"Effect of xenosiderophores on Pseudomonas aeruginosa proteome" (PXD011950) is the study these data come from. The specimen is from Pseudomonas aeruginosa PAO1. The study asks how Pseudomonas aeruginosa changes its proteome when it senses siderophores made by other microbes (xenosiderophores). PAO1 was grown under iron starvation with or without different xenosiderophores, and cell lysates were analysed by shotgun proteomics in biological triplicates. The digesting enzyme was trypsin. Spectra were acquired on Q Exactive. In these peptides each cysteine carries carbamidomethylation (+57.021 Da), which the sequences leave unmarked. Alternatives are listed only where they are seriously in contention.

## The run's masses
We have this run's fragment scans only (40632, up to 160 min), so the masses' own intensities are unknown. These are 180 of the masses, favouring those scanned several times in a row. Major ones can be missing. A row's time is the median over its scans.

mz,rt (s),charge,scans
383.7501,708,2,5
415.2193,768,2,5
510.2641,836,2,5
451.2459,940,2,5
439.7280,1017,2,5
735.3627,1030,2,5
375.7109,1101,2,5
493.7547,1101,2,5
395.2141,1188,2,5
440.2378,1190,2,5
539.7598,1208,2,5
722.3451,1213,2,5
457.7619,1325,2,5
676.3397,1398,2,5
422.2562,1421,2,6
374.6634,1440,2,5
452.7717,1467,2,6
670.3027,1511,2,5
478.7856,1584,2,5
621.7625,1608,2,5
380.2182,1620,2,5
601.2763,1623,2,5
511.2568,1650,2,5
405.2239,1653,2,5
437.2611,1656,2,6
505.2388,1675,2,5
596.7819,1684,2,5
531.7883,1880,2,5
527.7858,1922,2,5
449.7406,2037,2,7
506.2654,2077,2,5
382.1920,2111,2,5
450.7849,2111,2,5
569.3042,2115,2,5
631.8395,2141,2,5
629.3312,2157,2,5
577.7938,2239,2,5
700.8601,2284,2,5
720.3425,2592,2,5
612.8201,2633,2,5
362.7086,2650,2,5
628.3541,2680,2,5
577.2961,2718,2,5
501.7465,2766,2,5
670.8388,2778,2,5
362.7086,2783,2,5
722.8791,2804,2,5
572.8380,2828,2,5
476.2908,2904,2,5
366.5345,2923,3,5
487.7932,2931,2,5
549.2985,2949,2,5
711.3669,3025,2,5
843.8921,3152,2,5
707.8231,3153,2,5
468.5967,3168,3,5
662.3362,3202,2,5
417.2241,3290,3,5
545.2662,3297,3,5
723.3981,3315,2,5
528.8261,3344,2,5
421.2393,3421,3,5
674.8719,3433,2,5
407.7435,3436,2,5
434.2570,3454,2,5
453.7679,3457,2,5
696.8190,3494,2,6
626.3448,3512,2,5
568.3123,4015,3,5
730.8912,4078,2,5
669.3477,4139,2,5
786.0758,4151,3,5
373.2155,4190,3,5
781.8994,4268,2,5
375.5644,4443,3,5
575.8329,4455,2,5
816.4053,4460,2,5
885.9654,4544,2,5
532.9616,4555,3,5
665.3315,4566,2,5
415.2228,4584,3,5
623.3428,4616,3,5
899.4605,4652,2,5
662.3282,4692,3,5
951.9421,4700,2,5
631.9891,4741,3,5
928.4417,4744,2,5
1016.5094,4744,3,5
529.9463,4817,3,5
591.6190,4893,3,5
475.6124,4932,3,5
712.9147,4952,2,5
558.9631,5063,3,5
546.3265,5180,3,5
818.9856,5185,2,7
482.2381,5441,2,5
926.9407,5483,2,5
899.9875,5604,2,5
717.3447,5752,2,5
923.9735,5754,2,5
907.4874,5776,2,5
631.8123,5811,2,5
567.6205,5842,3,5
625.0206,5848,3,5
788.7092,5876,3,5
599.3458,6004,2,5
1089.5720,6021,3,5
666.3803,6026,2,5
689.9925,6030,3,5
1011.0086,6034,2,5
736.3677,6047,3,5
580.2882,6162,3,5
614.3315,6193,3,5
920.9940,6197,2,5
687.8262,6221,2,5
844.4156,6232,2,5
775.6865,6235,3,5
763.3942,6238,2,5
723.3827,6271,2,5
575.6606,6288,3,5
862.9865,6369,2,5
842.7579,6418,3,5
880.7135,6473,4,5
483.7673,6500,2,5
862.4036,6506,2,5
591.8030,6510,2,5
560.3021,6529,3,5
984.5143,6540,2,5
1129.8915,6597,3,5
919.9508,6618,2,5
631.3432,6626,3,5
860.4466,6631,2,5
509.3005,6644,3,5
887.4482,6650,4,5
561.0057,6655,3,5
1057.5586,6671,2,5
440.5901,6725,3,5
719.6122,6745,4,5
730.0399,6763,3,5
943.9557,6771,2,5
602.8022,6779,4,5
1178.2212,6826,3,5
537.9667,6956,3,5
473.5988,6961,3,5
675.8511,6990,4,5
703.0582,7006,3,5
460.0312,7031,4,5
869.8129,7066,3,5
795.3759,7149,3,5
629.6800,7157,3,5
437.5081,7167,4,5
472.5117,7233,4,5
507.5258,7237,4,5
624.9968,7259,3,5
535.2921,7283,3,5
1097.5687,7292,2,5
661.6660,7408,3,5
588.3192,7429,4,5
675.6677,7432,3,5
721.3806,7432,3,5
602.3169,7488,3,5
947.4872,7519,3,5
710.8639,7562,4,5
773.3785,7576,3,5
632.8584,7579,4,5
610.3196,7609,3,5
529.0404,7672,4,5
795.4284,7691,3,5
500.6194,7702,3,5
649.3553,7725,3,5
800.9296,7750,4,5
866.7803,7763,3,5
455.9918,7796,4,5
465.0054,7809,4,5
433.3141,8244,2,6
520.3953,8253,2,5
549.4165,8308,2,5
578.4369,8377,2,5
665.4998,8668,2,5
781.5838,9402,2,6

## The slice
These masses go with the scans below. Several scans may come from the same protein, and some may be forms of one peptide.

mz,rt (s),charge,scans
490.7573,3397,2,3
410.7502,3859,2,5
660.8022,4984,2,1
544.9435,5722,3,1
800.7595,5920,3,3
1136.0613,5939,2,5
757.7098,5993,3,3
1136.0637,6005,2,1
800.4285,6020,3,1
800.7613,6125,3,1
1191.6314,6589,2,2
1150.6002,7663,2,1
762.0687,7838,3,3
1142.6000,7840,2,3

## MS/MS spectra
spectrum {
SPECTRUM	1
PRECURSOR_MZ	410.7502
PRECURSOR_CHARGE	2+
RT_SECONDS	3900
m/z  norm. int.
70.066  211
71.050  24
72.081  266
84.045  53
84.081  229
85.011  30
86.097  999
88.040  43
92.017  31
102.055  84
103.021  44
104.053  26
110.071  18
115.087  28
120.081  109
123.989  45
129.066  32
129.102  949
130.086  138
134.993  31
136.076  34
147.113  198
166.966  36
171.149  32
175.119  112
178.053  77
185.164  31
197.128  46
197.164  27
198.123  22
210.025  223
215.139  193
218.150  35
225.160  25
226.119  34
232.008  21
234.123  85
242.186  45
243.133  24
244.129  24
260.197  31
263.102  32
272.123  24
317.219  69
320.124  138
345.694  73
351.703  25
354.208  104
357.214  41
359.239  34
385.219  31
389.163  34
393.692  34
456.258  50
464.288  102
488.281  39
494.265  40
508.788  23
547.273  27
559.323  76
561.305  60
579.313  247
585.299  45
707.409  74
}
Assignment: LKDFGIK [confident]
Protein: UPF0312 protein PA0423 (PA0423, Q9I690)
Ion assignments: 84.081: Imm-K-NH3 | 86.097: Imm-L/I | 88.040: Imm-D | 120.081: Imm-F | 129.102: y1-H2O | 130.086: y1-NH3 | 147.113: y1 | 225.160: b2-NH3 | 242.186: b2 | 244.129: b4-NH3++ | 260.197: y2 | 317.219: y3 | 320.124: internal DFG | 345.694: y6-NH3++ | 354.208: y6++ | 357.214: b3 | 464.288: y4 | 561.305: b5 | 579.313: y5 | 707.409: y6

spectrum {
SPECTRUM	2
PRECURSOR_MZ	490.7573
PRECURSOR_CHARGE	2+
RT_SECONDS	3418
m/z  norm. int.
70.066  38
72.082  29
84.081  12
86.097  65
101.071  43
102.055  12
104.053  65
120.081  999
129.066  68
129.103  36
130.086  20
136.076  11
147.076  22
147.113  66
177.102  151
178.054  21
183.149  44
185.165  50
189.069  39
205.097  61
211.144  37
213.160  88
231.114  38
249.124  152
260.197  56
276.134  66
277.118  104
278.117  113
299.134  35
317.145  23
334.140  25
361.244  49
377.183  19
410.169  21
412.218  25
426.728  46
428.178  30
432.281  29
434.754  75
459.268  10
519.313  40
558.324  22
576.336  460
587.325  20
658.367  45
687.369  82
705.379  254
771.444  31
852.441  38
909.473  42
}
Assignment: AGFEGSATLK [confident]
Protein: UPF0312 protein PA0423 (PA0423, Q9I690)
Ion assignments: 84.081: Imm-K-NH3 | 86.097: Imm-L/I | 101.071: a2 | 102.055: Imm-E | 120.081: Imm-F | 129.066: b2 | 129.103: y1-H2O | 130.086: y1-NH3 | 147.113: y1 | 177.102: internal GF-CO | 205.097: internal GF | 249.124: internal FE-CO | 260.197: y2 | 276.134: b3 | 277.118: internal FE | 317.145: internal GSAT | 334.140: internal GFE | 361.244: y3 | 426.728: y8++ | 432.281: y4 | 519.313: y5 | 558.324: y6-H2O | 576.336: y6 | 687.369: y7-H2O | 705.379: y7 | 852.441: y8 | 909.473: y9
Likely co-fragmented peptide: LPLAQGVQR, 2+, precursor 491.30. Ions: 211.144: b2 | 459.268: y4 | 587.325: y5 | 658.367: y6 | 771.444: y7

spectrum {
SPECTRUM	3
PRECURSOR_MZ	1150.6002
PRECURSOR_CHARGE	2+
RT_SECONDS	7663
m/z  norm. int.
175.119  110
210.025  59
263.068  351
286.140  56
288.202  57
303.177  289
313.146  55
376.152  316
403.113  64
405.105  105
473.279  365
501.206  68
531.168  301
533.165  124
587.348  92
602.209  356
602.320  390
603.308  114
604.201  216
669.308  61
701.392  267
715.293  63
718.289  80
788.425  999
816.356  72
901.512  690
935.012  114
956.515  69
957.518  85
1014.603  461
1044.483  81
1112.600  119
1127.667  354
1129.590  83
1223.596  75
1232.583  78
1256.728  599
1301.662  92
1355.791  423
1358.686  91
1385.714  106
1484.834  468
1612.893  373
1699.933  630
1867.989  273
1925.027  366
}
Assignment: M(+15.99)DLGPASQEVELLLSVEGIRQ [probable]
Protein: UPF0312 protein PA0423 (PA0423, Q9I690)
Ion assignments: 263.068: b2 | 286.140: internal DLG | 303.177: y2 | 376.152: b3 | 473.279: y4 | 602.320: y5 | 701.392: y6 | 788.425: y7 | 816.356: b8 | 901.512: y8 | 1014.603: y9 | 1044.483: b10 | 1127.667: y10 | 1256.728: y11 | 1355.791: y12 | 1484.834: y13 | 1612.893: y14 | 1699.933: y15 | 1867.989: y17 | 1925.027: y18

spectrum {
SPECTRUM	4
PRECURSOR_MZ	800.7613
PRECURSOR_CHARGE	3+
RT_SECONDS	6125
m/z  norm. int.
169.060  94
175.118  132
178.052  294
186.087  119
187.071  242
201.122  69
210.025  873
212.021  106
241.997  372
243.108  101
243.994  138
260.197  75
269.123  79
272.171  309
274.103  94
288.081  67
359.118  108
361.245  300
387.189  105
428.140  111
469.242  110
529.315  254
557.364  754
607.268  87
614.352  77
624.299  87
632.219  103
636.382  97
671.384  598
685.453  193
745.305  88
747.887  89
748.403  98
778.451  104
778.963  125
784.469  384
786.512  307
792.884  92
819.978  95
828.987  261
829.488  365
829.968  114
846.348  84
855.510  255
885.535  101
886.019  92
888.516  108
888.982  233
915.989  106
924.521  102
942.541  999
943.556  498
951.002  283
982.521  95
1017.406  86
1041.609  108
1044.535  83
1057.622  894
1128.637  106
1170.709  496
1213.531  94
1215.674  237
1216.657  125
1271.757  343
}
Assignment: ANGDSADITGNLTLN(+0.98)GVTKPVTIK [probable]
Protein: UPF0312 protein PA0423 (PA0423, Q9I690)
Ion assignments: 169.060: b2-NH3 | 186.087: b2 | 243.108: b3 | 260.197: y2 | 274.103: internal DSA | 361.245: y3 | 387.189: internal SADI | 428.140: b5-NH3 | 529.315: y10++ | 557.364: y5 | 636.382: y12++ | 685.453: y6 | 778.451: y15++ | 786.512: y7 | 819.978: y16-H2O++ | 828.987: y16++ | 829.488: y16++ M+1 | 1057.622: y10 | 1170.709: y11 | 1213.531: b13-NH3 | 1271.757: y12

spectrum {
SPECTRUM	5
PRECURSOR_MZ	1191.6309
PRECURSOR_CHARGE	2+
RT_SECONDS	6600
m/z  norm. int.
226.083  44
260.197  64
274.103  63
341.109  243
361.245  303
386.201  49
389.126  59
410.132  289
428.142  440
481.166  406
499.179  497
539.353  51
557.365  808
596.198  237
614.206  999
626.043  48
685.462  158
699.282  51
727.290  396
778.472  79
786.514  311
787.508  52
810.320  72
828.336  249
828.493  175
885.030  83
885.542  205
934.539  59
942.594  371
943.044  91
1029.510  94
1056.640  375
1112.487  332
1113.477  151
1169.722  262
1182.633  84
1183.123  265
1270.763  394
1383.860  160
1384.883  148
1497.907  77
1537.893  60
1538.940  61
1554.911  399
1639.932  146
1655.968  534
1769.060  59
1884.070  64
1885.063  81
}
Against scan 4, the neutral mass is about 18.01 Da lighter. The peaks in common include that scan's y2, y3, y5, y6 and y7.
Assignment: AN(-17.03)GDSADITGNLTLNGVTKPVTIK [likely]
Protein: UPF0312 protein PA0423 (PA0423, Q9I690), if the peptide is right
Ion assignments: 226.083: b3 | 260.197: y2 | 274.103: internal DSA | 341.109: b4 | 361.245: y3 | 386.201: internal ITGN | 410.132: b5-H2O | 428.142: b5 | 481.166: b6-H2O | 499.179: b6 | 539.353: y5-H2O | 557.365: y5 | 596.198: b7-H2O | 614.206: b7 | 685.462: y6 | 727.290: b8 | 786.514: y7 | 810.320: b9-H2O | 828.336: b9 | 828.493: y16++ | 885.030: y17++ | 942.594: y9 | 1056.640: y10 | 1112.487: b12 | 1169.722: y11 | 1182.633: prec-H2O++ | 1183.123: prec-NH3++ | 1270.763: y12 | 1383.860: y13 | 1497.907: y14 | 1537.893: y15-NH3 | 1554.911: y15 | 1655.968: y16 | 1769.060: y17 | 1884.070: y18 | 1885.063: y18 M+1

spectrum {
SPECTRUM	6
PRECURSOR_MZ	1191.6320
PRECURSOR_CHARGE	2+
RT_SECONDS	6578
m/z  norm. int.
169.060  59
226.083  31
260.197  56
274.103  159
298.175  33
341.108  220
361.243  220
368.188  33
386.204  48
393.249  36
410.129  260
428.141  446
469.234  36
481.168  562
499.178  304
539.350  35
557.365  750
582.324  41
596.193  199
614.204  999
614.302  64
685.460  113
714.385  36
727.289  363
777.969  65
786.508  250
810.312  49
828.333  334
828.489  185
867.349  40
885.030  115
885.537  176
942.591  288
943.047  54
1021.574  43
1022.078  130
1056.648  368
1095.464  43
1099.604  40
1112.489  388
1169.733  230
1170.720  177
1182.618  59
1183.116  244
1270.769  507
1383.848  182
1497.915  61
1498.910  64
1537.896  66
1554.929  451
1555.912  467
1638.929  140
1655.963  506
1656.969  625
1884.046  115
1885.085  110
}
Compared with scan 4, this peptide measures about 18.01 Da lighter. Recurring here: scan 4's y2, y3, y5, y6 and y7.
Assignment: AN(-17.03)GDSADITGNLTLNGVTKPVTIK [likely]
Protein: UPF0312 protein PA0423 (PA0423, Q9I690), if the peptide is right
Ion assignments: 169.060: b2 | 226.083: b3 | 260.197: y2 | 274.103: internal DSA | 298.175: internal PVT | 341.108: b4 | 361.243: y3 | 386.204: internal ITGN | 410.129: b5-H2O | 428.141: b5 | 481.168: b6-H2O | 499.178: b6 | 539.350: y5-H2O | 557.365: y5 | 596.193: b7-H2O | 614.204: b7 | 685.460: y6 | 727.289: b8 | 777.969: y15++ | 786.508: y7 | 828.333: b9 | 828.489: y16++ | 867.349: b10-H2O | 885.030: y17++ | 885.537: y17++ M+1 | 942.591: y9 | 1021.574: y20++ | 1056.648: y10 | 1095.464: b12-NH3 | 1112.489: b12 | 1169.733: y11 | 1182.618: prec-H2O++ | 1183.116: prec-NH3++ | 1270.769: y12 | 1383.848: y13 | 1497.915: y14 | 1498.910: y14 M+1 | 1537.896: y15-NH3 | 1554.929: y15 | 1638.929: y16-NH3 | 1655.963: y16 | 1656.969: y16 M+1

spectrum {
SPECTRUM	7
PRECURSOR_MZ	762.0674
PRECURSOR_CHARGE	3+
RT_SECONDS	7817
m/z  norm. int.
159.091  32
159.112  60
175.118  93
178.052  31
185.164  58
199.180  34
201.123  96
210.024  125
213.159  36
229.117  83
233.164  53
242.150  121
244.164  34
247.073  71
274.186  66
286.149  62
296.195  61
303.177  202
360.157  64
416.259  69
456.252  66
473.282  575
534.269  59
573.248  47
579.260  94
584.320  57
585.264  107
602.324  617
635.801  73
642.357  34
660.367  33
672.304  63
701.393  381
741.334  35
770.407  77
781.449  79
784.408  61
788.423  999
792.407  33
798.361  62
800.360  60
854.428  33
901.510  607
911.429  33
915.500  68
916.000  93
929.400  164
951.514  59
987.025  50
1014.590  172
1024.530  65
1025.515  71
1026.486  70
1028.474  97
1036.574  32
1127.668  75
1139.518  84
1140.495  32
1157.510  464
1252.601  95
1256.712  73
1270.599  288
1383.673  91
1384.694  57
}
Relative to scan 3, this peptide measures about 16.01 Da lighter. Shared peaks include that scan's y4, y5, y6, y7, y8, y9, y10 and y11. Shifted by that mass: that scan's b8 to 800.360, b10 to 1028.474.
Assignment: MDLGPASQEVELLLSVEGIRQ [confident]
Protein: UPF0312 protein PA0423 (PA0423, Q9I690)
Ion assignments: 201.123: internal LS | 229.117: internal DL | 247.073: b2 | 286.149: y2-NH3 | 303.177: y2 | 360.157: b3 | 416.259: y3 | 456.252: y4-NH3 | 473.282: y4 | 584.320: y5-H2O | 585.264: b6 | 602.324: y5 | 672.304: b7 | 701.393: y6 | 770.407: y7-H2O | 788.423: y7 | 800.360: b8 | 901.510: y8 | 929.400: b9 | 1014.590: y9 | 1028.474: b10 | 1127.668: y10 | 1139.518: b11-H2O | 1140.495: b11-NH3 | 1157.510: b11 | 1252.601: b12-H2O | 1256.712: y11 | 1270.599: b12 | 1383.673: b13

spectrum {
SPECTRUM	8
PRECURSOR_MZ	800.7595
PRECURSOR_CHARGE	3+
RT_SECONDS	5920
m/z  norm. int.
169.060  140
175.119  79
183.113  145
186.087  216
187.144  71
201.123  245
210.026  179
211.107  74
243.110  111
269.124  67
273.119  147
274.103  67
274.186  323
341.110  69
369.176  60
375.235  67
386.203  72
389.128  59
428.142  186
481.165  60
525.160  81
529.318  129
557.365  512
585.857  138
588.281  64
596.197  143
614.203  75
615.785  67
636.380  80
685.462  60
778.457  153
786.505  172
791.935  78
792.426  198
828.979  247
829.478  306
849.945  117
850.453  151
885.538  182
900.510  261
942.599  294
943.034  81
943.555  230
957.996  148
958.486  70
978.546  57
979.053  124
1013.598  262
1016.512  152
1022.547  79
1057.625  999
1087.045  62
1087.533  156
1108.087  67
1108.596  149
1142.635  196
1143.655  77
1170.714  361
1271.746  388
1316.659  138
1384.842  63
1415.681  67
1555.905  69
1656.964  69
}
Same precursor as scan 4, but 3 min earlier. Recurring here: scan 4's y7, y10, y10++, y11, y12, y12++, y15++ and y16++.
Assignment: ANGDSADITGNLTLN(+0.98)GVTKPVTIK [confident]
Protein: UPF0312 protein PA0423 (PA0423, Q9I690)
Ion assignments: 169.060: b2-NH3 | 183.113: internal VT-H2O | 186.087: b2 | 201.123: internal VT | 243.110: b3 | 273.119: internal TGN | 274.103: internal DSA | 341.110: b4-NH3 | 386.203: internal ITGN | 389.128: internal DSAD | 428.142: b5-NH3 | 529.318: y10++ | 557.365: y5 | 585.857: y11++ | 614.203: b7-NH3 | 636.380: y12++ | 685.462: y6 | 778.457: y15++ | 786.505: y7 | 828.979: y16++ | 829.478: y16++ M+1 | 942.599: y9 | 943.034: y18++ | 978.546: y19++ | 979.053: y19++ M+1 | 1057.625: y10 | 1108.087: y22++ | 1108.596: y22++ M+1 | 1170.714: y11 | 1271.746: y12 | 1384.842: y13 | 1555.905: y15 | 1656.964: y16

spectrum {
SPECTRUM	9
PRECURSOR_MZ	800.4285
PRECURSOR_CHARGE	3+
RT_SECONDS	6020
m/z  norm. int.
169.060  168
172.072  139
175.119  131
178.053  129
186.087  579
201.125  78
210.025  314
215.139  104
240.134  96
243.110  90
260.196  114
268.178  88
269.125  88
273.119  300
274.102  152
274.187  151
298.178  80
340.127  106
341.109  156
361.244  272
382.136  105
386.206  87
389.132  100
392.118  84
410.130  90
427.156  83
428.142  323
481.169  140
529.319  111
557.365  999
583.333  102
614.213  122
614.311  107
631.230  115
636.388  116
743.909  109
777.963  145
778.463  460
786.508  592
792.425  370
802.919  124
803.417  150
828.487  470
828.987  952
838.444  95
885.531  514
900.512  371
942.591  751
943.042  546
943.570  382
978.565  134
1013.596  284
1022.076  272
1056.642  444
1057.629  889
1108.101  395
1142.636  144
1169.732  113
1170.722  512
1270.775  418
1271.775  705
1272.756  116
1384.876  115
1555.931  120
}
Relative to scan 8, the neutral mass is about 0.99 Da lighter. The peaks in common include that scan's b2, b3, y5, y7 and y9. Shifted by that mass, divided by the ion's charge: that scan's y10 to 1056.642, y11 to 1169.732, y12 to 1270.775, y15++ to 777.963, y16++ to 828.487.
Assignment: ANGDSADITGNLTLNGVTKPVTIK [confident]
Protein: UPF0312 protein PA0423 (PA0423, Q9I690)
Ion assignments: 169.060: b2-NH3 | 186.087: b2 | 243.110: b3 | 260.196: y2 | 273.119: internal TGN | 274.102: internal DSA | 298.178: internal PVT | 340.127: b4-H2O | 341.109: b4-NH3 | 361.244: y3 | 386.206: internal ITGN | 389.132: internal DSAD | 427.156: b5-H2O | 428.142: b5-NH3 | 557.365: y5 | 631.230: b7 | 777.963: y15++ | 786.508: y7 | 828.487: y16++ | 942.591: y9 | 1056.642: y10 | 1169.732: y11 | 1270.775: y12

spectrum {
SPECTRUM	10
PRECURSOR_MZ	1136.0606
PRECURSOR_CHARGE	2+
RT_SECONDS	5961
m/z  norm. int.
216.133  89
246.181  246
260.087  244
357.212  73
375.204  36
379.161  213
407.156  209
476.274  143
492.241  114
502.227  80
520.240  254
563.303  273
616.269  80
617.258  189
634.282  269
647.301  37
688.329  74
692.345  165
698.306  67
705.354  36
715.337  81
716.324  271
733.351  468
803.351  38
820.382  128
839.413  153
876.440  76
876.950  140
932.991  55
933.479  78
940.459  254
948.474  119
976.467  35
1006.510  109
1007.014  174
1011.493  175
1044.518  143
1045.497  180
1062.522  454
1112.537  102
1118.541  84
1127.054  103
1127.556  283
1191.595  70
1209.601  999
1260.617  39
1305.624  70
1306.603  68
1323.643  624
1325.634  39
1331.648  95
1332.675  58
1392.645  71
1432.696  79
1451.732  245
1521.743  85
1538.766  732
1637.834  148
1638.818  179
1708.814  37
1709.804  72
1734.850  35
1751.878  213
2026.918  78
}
Assignment: SGDFLNVSKNPTATFESTEVK [confident]
Protein: UPF0312 protein PA0423 (PA0423, Q9I690)
Ion assignments: 216.133: internal SK | 246.181: y2 | 260.087: b3 | 357.212: y3-H2O | 375.204: internal FLN | 379.161: a4 | 407.156: b4 | 476.274: y4 | 492.241: a5 | 502.227: b5-H2O | 520.240: b5 | 563.303: y5 | 616.269: b6-H2O | 617.258: b6-NH3 | 634.282: b6 | 647.301: internal PTATFE | 692.345: y6 | 705.354: a7 | 715.337: b7-H2O | 716.324: b7-NH3 | 733.351: b7 | 803.351: b8-NH3 | 820.382: b8 | 839.413: y7 | 876.440: y16++ | 932.991: y17++ | 940.459: y8 | 948.474: b9 | 1006.510: y18++ | 1007.014: y18++ M+1 | 1011.493: y9 | 1044.518: b10-H2O | 1045.497: b10-NH3 | 1062.522: b10 | 1112.537: y10 | 1127.054: prec-H2O++ | 1127.556: prec-NH3++ | 1191.595: y11-H2O | 1209.601: y11 | 1260.617: b12 | 1305.624: y12-H2O | 1306.603: y12-NH3 | 1323.643: y12 | 1331.648: b13 | 1432.696: b14 | 1451.732: y13 | 1521.743: y14-NH3 | 1538.766: y14 | 1637.834: y15 | 1708.814: b16 | 1709.804: b16 M+1 | 1734.850: y16-NH3 | 1751.878: y16

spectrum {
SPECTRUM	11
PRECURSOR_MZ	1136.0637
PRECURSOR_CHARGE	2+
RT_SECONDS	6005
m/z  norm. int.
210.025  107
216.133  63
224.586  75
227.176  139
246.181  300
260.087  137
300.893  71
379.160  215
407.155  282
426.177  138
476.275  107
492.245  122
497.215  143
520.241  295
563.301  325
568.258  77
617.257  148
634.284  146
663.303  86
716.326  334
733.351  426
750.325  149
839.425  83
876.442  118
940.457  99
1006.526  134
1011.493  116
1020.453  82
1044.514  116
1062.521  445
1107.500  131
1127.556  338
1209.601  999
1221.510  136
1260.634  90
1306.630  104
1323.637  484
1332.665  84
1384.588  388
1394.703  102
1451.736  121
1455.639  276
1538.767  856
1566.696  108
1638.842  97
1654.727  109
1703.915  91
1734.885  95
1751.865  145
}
Same precursor as scan 10. The peaks in common include scan 10's y9, y11, y12, y13, y14, y16, y16++ and y18++.
Assignment: SGDFLNVSKNPTATFESTEVK [confident]
Protein: UPF0312 protein PA0423 (PA0423, Q9I690)
Ion assignments: 216.133: internal SK | 246.181: y2 | 260.087: b3 | 379.160: a4 | 407.155: b4 | 476.275: y4 | 492.245: a5 | 520.241: b5 | 563.301: y5 | 617.257: b6-NH3 | 634.284: b6 | 716.326: b7-NH3 | 733.351: b7 | 839.425: y7 | 876.442: y16++ | 940.457: y8 | 1006.526: y18++ | 1011.493: y9 | 1044.514: b10-H2O | 1062.521: b10 | 1127.556: prec-NH3++ | 1209.601: y11 | 1260.634: b12 | 1306.630: y12-NH3 | 1323.637: y12 | 1451.736: y13 | 1538.767: y14 | 1751.865: y16
Likely co-fragmented peptide: LLLDYAQAYNSGNVSDDQASK, 2+, precursor 1136.54. Ions: 227.176: b2 | 750.325: y7 | 1020.453: y10 | 1384.588: y13 | 1455.639: y14 | 1654.727: y16

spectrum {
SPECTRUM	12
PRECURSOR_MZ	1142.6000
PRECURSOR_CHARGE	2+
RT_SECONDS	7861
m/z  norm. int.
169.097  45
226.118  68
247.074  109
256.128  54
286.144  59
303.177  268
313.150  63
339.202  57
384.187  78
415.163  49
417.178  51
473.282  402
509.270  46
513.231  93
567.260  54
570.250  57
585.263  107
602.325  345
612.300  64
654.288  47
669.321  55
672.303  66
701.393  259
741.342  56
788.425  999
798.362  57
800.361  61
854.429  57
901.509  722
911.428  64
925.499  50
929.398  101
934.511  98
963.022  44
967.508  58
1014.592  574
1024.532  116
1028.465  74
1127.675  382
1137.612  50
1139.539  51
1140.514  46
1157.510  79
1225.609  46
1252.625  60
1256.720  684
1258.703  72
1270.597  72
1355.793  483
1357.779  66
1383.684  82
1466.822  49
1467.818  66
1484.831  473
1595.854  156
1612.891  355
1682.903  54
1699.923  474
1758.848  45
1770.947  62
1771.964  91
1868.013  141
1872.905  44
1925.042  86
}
Same neutral mass as scan 7, at another charge. The peaks in common include that scan's y4, y5, y6, y7, y8, y9, y10 and y11.
Assignment: MDLGPASQEVELLLSVEGIRQ [confident]
Protein: UPF0312 protein PA0423 (PA0423, Q9I690)
Ion assignments: 169.097: internal PA | 226.118: internal GPA | 247.074: b2 | 256.128: internal PAS | 303.177: y2 | 313.150: internal GPAS | 339.202: internal LGPA | 384.187: internal PASQ | 417.178: b4 | 473.282: y4 | 513.231: internal PASQE | 567.260: b6-H2O | 585.263: b6 | 602.325: y5 | 612.300: internal PASQEV | 654.288: b7-H2O | 672.303: b7 | 701.393: y6 | 788.425: y7 | 800.361: b8 | 901.509: y8 | 925.499: y17-H2O++ | 929.398: b9 | 934.511: y17++ | 963.022: y18++ | 1014.592: y9 | 1028.465: b10 | 1127.675: y10 | 1157.510: b11 | 1256.720: y11 | 1270.597: b12 | 1355.793: y12 | 1383.684: b13 | 1466.822: y13-H2O | 1467.818: y13-NH3 | 1484.831: y13 | 1595.854: y14-NH3 | 1612.891: y14 | 1682.903: y15-NH3 | 1699.923: y15 | 1770.947: y16 | 1771.964: y16 M+1 | 1868.013: y17 | 1925.042: y18

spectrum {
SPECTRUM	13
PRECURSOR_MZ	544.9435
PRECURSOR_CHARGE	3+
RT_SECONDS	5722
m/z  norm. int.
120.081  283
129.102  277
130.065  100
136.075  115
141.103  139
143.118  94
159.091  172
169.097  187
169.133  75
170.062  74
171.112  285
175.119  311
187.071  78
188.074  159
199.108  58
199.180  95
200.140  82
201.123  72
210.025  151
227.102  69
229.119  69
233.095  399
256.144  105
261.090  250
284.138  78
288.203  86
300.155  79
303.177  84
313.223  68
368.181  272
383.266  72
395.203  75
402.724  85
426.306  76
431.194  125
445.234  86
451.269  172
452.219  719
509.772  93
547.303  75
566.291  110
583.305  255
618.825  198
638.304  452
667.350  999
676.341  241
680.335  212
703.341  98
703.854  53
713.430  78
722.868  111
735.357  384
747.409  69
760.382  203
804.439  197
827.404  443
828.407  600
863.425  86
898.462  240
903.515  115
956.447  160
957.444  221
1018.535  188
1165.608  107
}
Assignment: AKLIGQGDDPWGGYR [confident]
Protein: UPF0312 protein PA0423 (PA0423, Q9I690)
Ion assignments: 136.075: Imm-Y | 159.091: Imm-W | 175.119: y1 | 200.140: b2 | 313.223: b3 | 368.181: y6++ | 395.203: y3 | 426.306: b4 | 638.304: y5 | 735.357: y6 | 898.462: b9
Likely co-fragmented peptide: LGEPAFDVKECVLR, 3+, precursor 544.95. Ions: 171.112: b2 | 288.203: y2 | 300.155: b3 | 547.303: y4 | 676.341: y5 | 804.439: y6 | 1018.535: y8 | 1165.608: y9

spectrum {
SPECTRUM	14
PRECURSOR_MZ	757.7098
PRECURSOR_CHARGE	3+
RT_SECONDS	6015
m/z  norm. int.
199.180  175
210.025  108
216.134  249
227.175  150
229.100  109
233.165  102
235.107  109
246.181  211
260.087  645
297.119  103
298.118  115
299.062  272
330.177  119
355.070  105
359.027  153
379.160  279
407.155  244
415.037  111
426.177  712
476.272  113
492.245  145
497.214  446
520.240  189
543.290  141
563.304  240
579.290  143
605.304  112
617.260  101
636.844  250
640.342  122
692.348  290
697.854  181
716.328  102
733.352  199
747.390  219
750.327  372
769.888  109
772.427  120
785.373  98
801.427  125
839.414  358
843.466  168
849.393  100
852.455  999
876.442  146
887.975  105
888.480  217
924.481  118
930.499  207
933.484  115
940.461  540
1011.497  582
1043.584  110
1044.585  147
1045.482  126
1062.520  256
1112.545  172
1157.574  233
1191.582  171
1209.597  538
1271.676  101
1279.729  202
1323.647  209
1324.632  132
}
Same neutral mass as scan 10, at another charge. The peaks in common include that scan's y6, y7, y8, y9, y10, y11, y12 and y16++.
Assignment: SGDFLNVSKNPTATFESTEVK [confident]
Protein: UPF0312 protein PA0423 (PA0423, Q9I690)
Ion assignments: 216.134: internal SK | 246.181: y2 | 260.087: b3 | 330.177: internal SKN | 379.160: a4 | 407.155: b4 | 476.272: y4 | 492.245: a5 | 520.240: b5 | 563.304: y5 | 605.304: y11++ | 617.260: b6-NH3 | 692.348: y6 | 716.328: b7-NH3 | 733.352: b7 | 769.888: y14++ | 839.414: y7 | 876.442: y16++ | 940.461: y8 | 1011.497: y9 | 1062.520: b10 | 1112.545: y10 | 1191.582: y11-H2O | 1209.597: y11 | 1323.647: y12
Likely co-fragmented peptide: IEPMLSAGQVEALR, 2+, precursor 757.41. Ions: 772.427: y7 | 843.466: y8 | 930.499: y9 | 1043.584: y10 | 1271.676: y12

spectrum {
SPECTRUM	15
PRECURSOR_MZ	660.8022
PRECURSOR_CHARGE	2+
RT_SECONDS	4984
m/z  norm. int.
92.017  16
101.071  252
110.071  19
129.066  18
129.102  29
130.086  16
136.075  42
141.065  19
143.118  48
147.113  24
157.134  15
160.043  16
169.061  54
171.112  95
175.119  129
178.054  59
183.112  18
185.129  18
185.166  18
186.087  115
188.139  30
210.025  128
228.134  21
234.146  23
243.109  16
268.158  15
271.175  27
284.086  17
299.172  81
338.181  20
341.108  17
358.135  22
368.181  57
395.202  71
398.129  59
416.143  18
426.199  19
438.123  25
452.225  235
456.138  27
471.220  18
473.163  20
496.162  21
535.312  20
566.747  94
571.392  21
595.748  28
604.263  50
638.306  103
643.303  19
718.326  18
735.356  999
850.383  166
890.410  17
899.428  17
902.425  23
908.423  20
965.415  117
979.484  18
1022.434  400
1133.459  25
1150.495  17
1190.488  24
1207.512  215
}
Against scan 13, the neutral mass is about 312.22 Da lighter. Shared peaks include that scan's y1, y3, y5, y6 and y6++.
Assignment: IGQGDDPWGGYR [confident]
Protein: UPF0312 protein PA0423 (PA0423, Q9I690)
Ion assignments: 101.071: Imm-Q | 136.075: Imm-Y | 143.118: a2 | 171.112: b2 | 175.119: y1 | 186.087: internal GQ | 243.109: internal GQG | 271.175: a3 | 299.172: b3 | 338.181: y2 | 358.135: internal GQGD | 368.181: y6++ | 395.202: y3 | 416.143: internal QGDD | 452.225: y4 | 471.220: b5 | 566.747: y10-H2O++ | 595.748: y11-NH3++ | 604.263: y11++ | 638.306: y5 | 718.326: y6-NH3 | 735.356: y6 | 850.383: y7 | 965.415: y8 | 1022.434: y9 | 1133.459: y10-NH3 | 1150.495: y10 | 1190.488: y11-NH3 | 1207.512: y11

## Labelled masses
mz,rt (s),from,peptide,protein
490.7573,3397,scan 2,AGFEGSATLK,PA0423
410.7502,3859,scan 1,LKDFGIK,PA0423
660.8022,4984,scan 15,IGQGDDPWGGYR,PA0423
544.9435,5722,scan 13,AKLIGQGDDPWGGYR,PA0423
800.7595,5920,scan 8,ANGDSADITGNLTLN(+0.98)GVTKPVTIK,PA0423
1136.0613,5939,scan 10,SGDFLNVSKNPTATFESTEVK,PA0423
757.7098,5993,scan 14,SGDFLNVSKNPTATFESTEVK,PA0423
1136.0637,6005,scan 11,SGDFLNVSKNPTATFESTEVK,PA0423
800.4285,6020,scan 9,ANGDSADITGNLTLNGVTKPVTIK,PA0423
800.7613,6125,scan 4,ANGDSADITGNLTLN(+0.98)GVTKPVTIK,PA0423
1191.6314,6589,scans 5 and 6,AN(-17.03)GDSADITGNLTLNGVTKPVTIK (uncertain),"PA0423, if the peptide is right"
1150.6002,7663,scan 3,M(+15.99)DLGPASQEVELLLSVEGIRQ,PA0423
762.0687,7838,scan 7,MDLGPASQEVELLLSVEGIRQ,PA0423
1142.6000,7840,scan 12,MDLGPASQEVELLLSVEGIRQ,PA0423

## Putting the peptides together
- Scans 1, 2, 3, 4, 7, 8, 9, 10, 11, 12, 13, 14 and 15: 7 peptides of UPF0312 protein PA0423 (PA0423, Q9I690). These scans cover residues 94-191 of its 191 residues. Scans 5 and 6 may belong here too.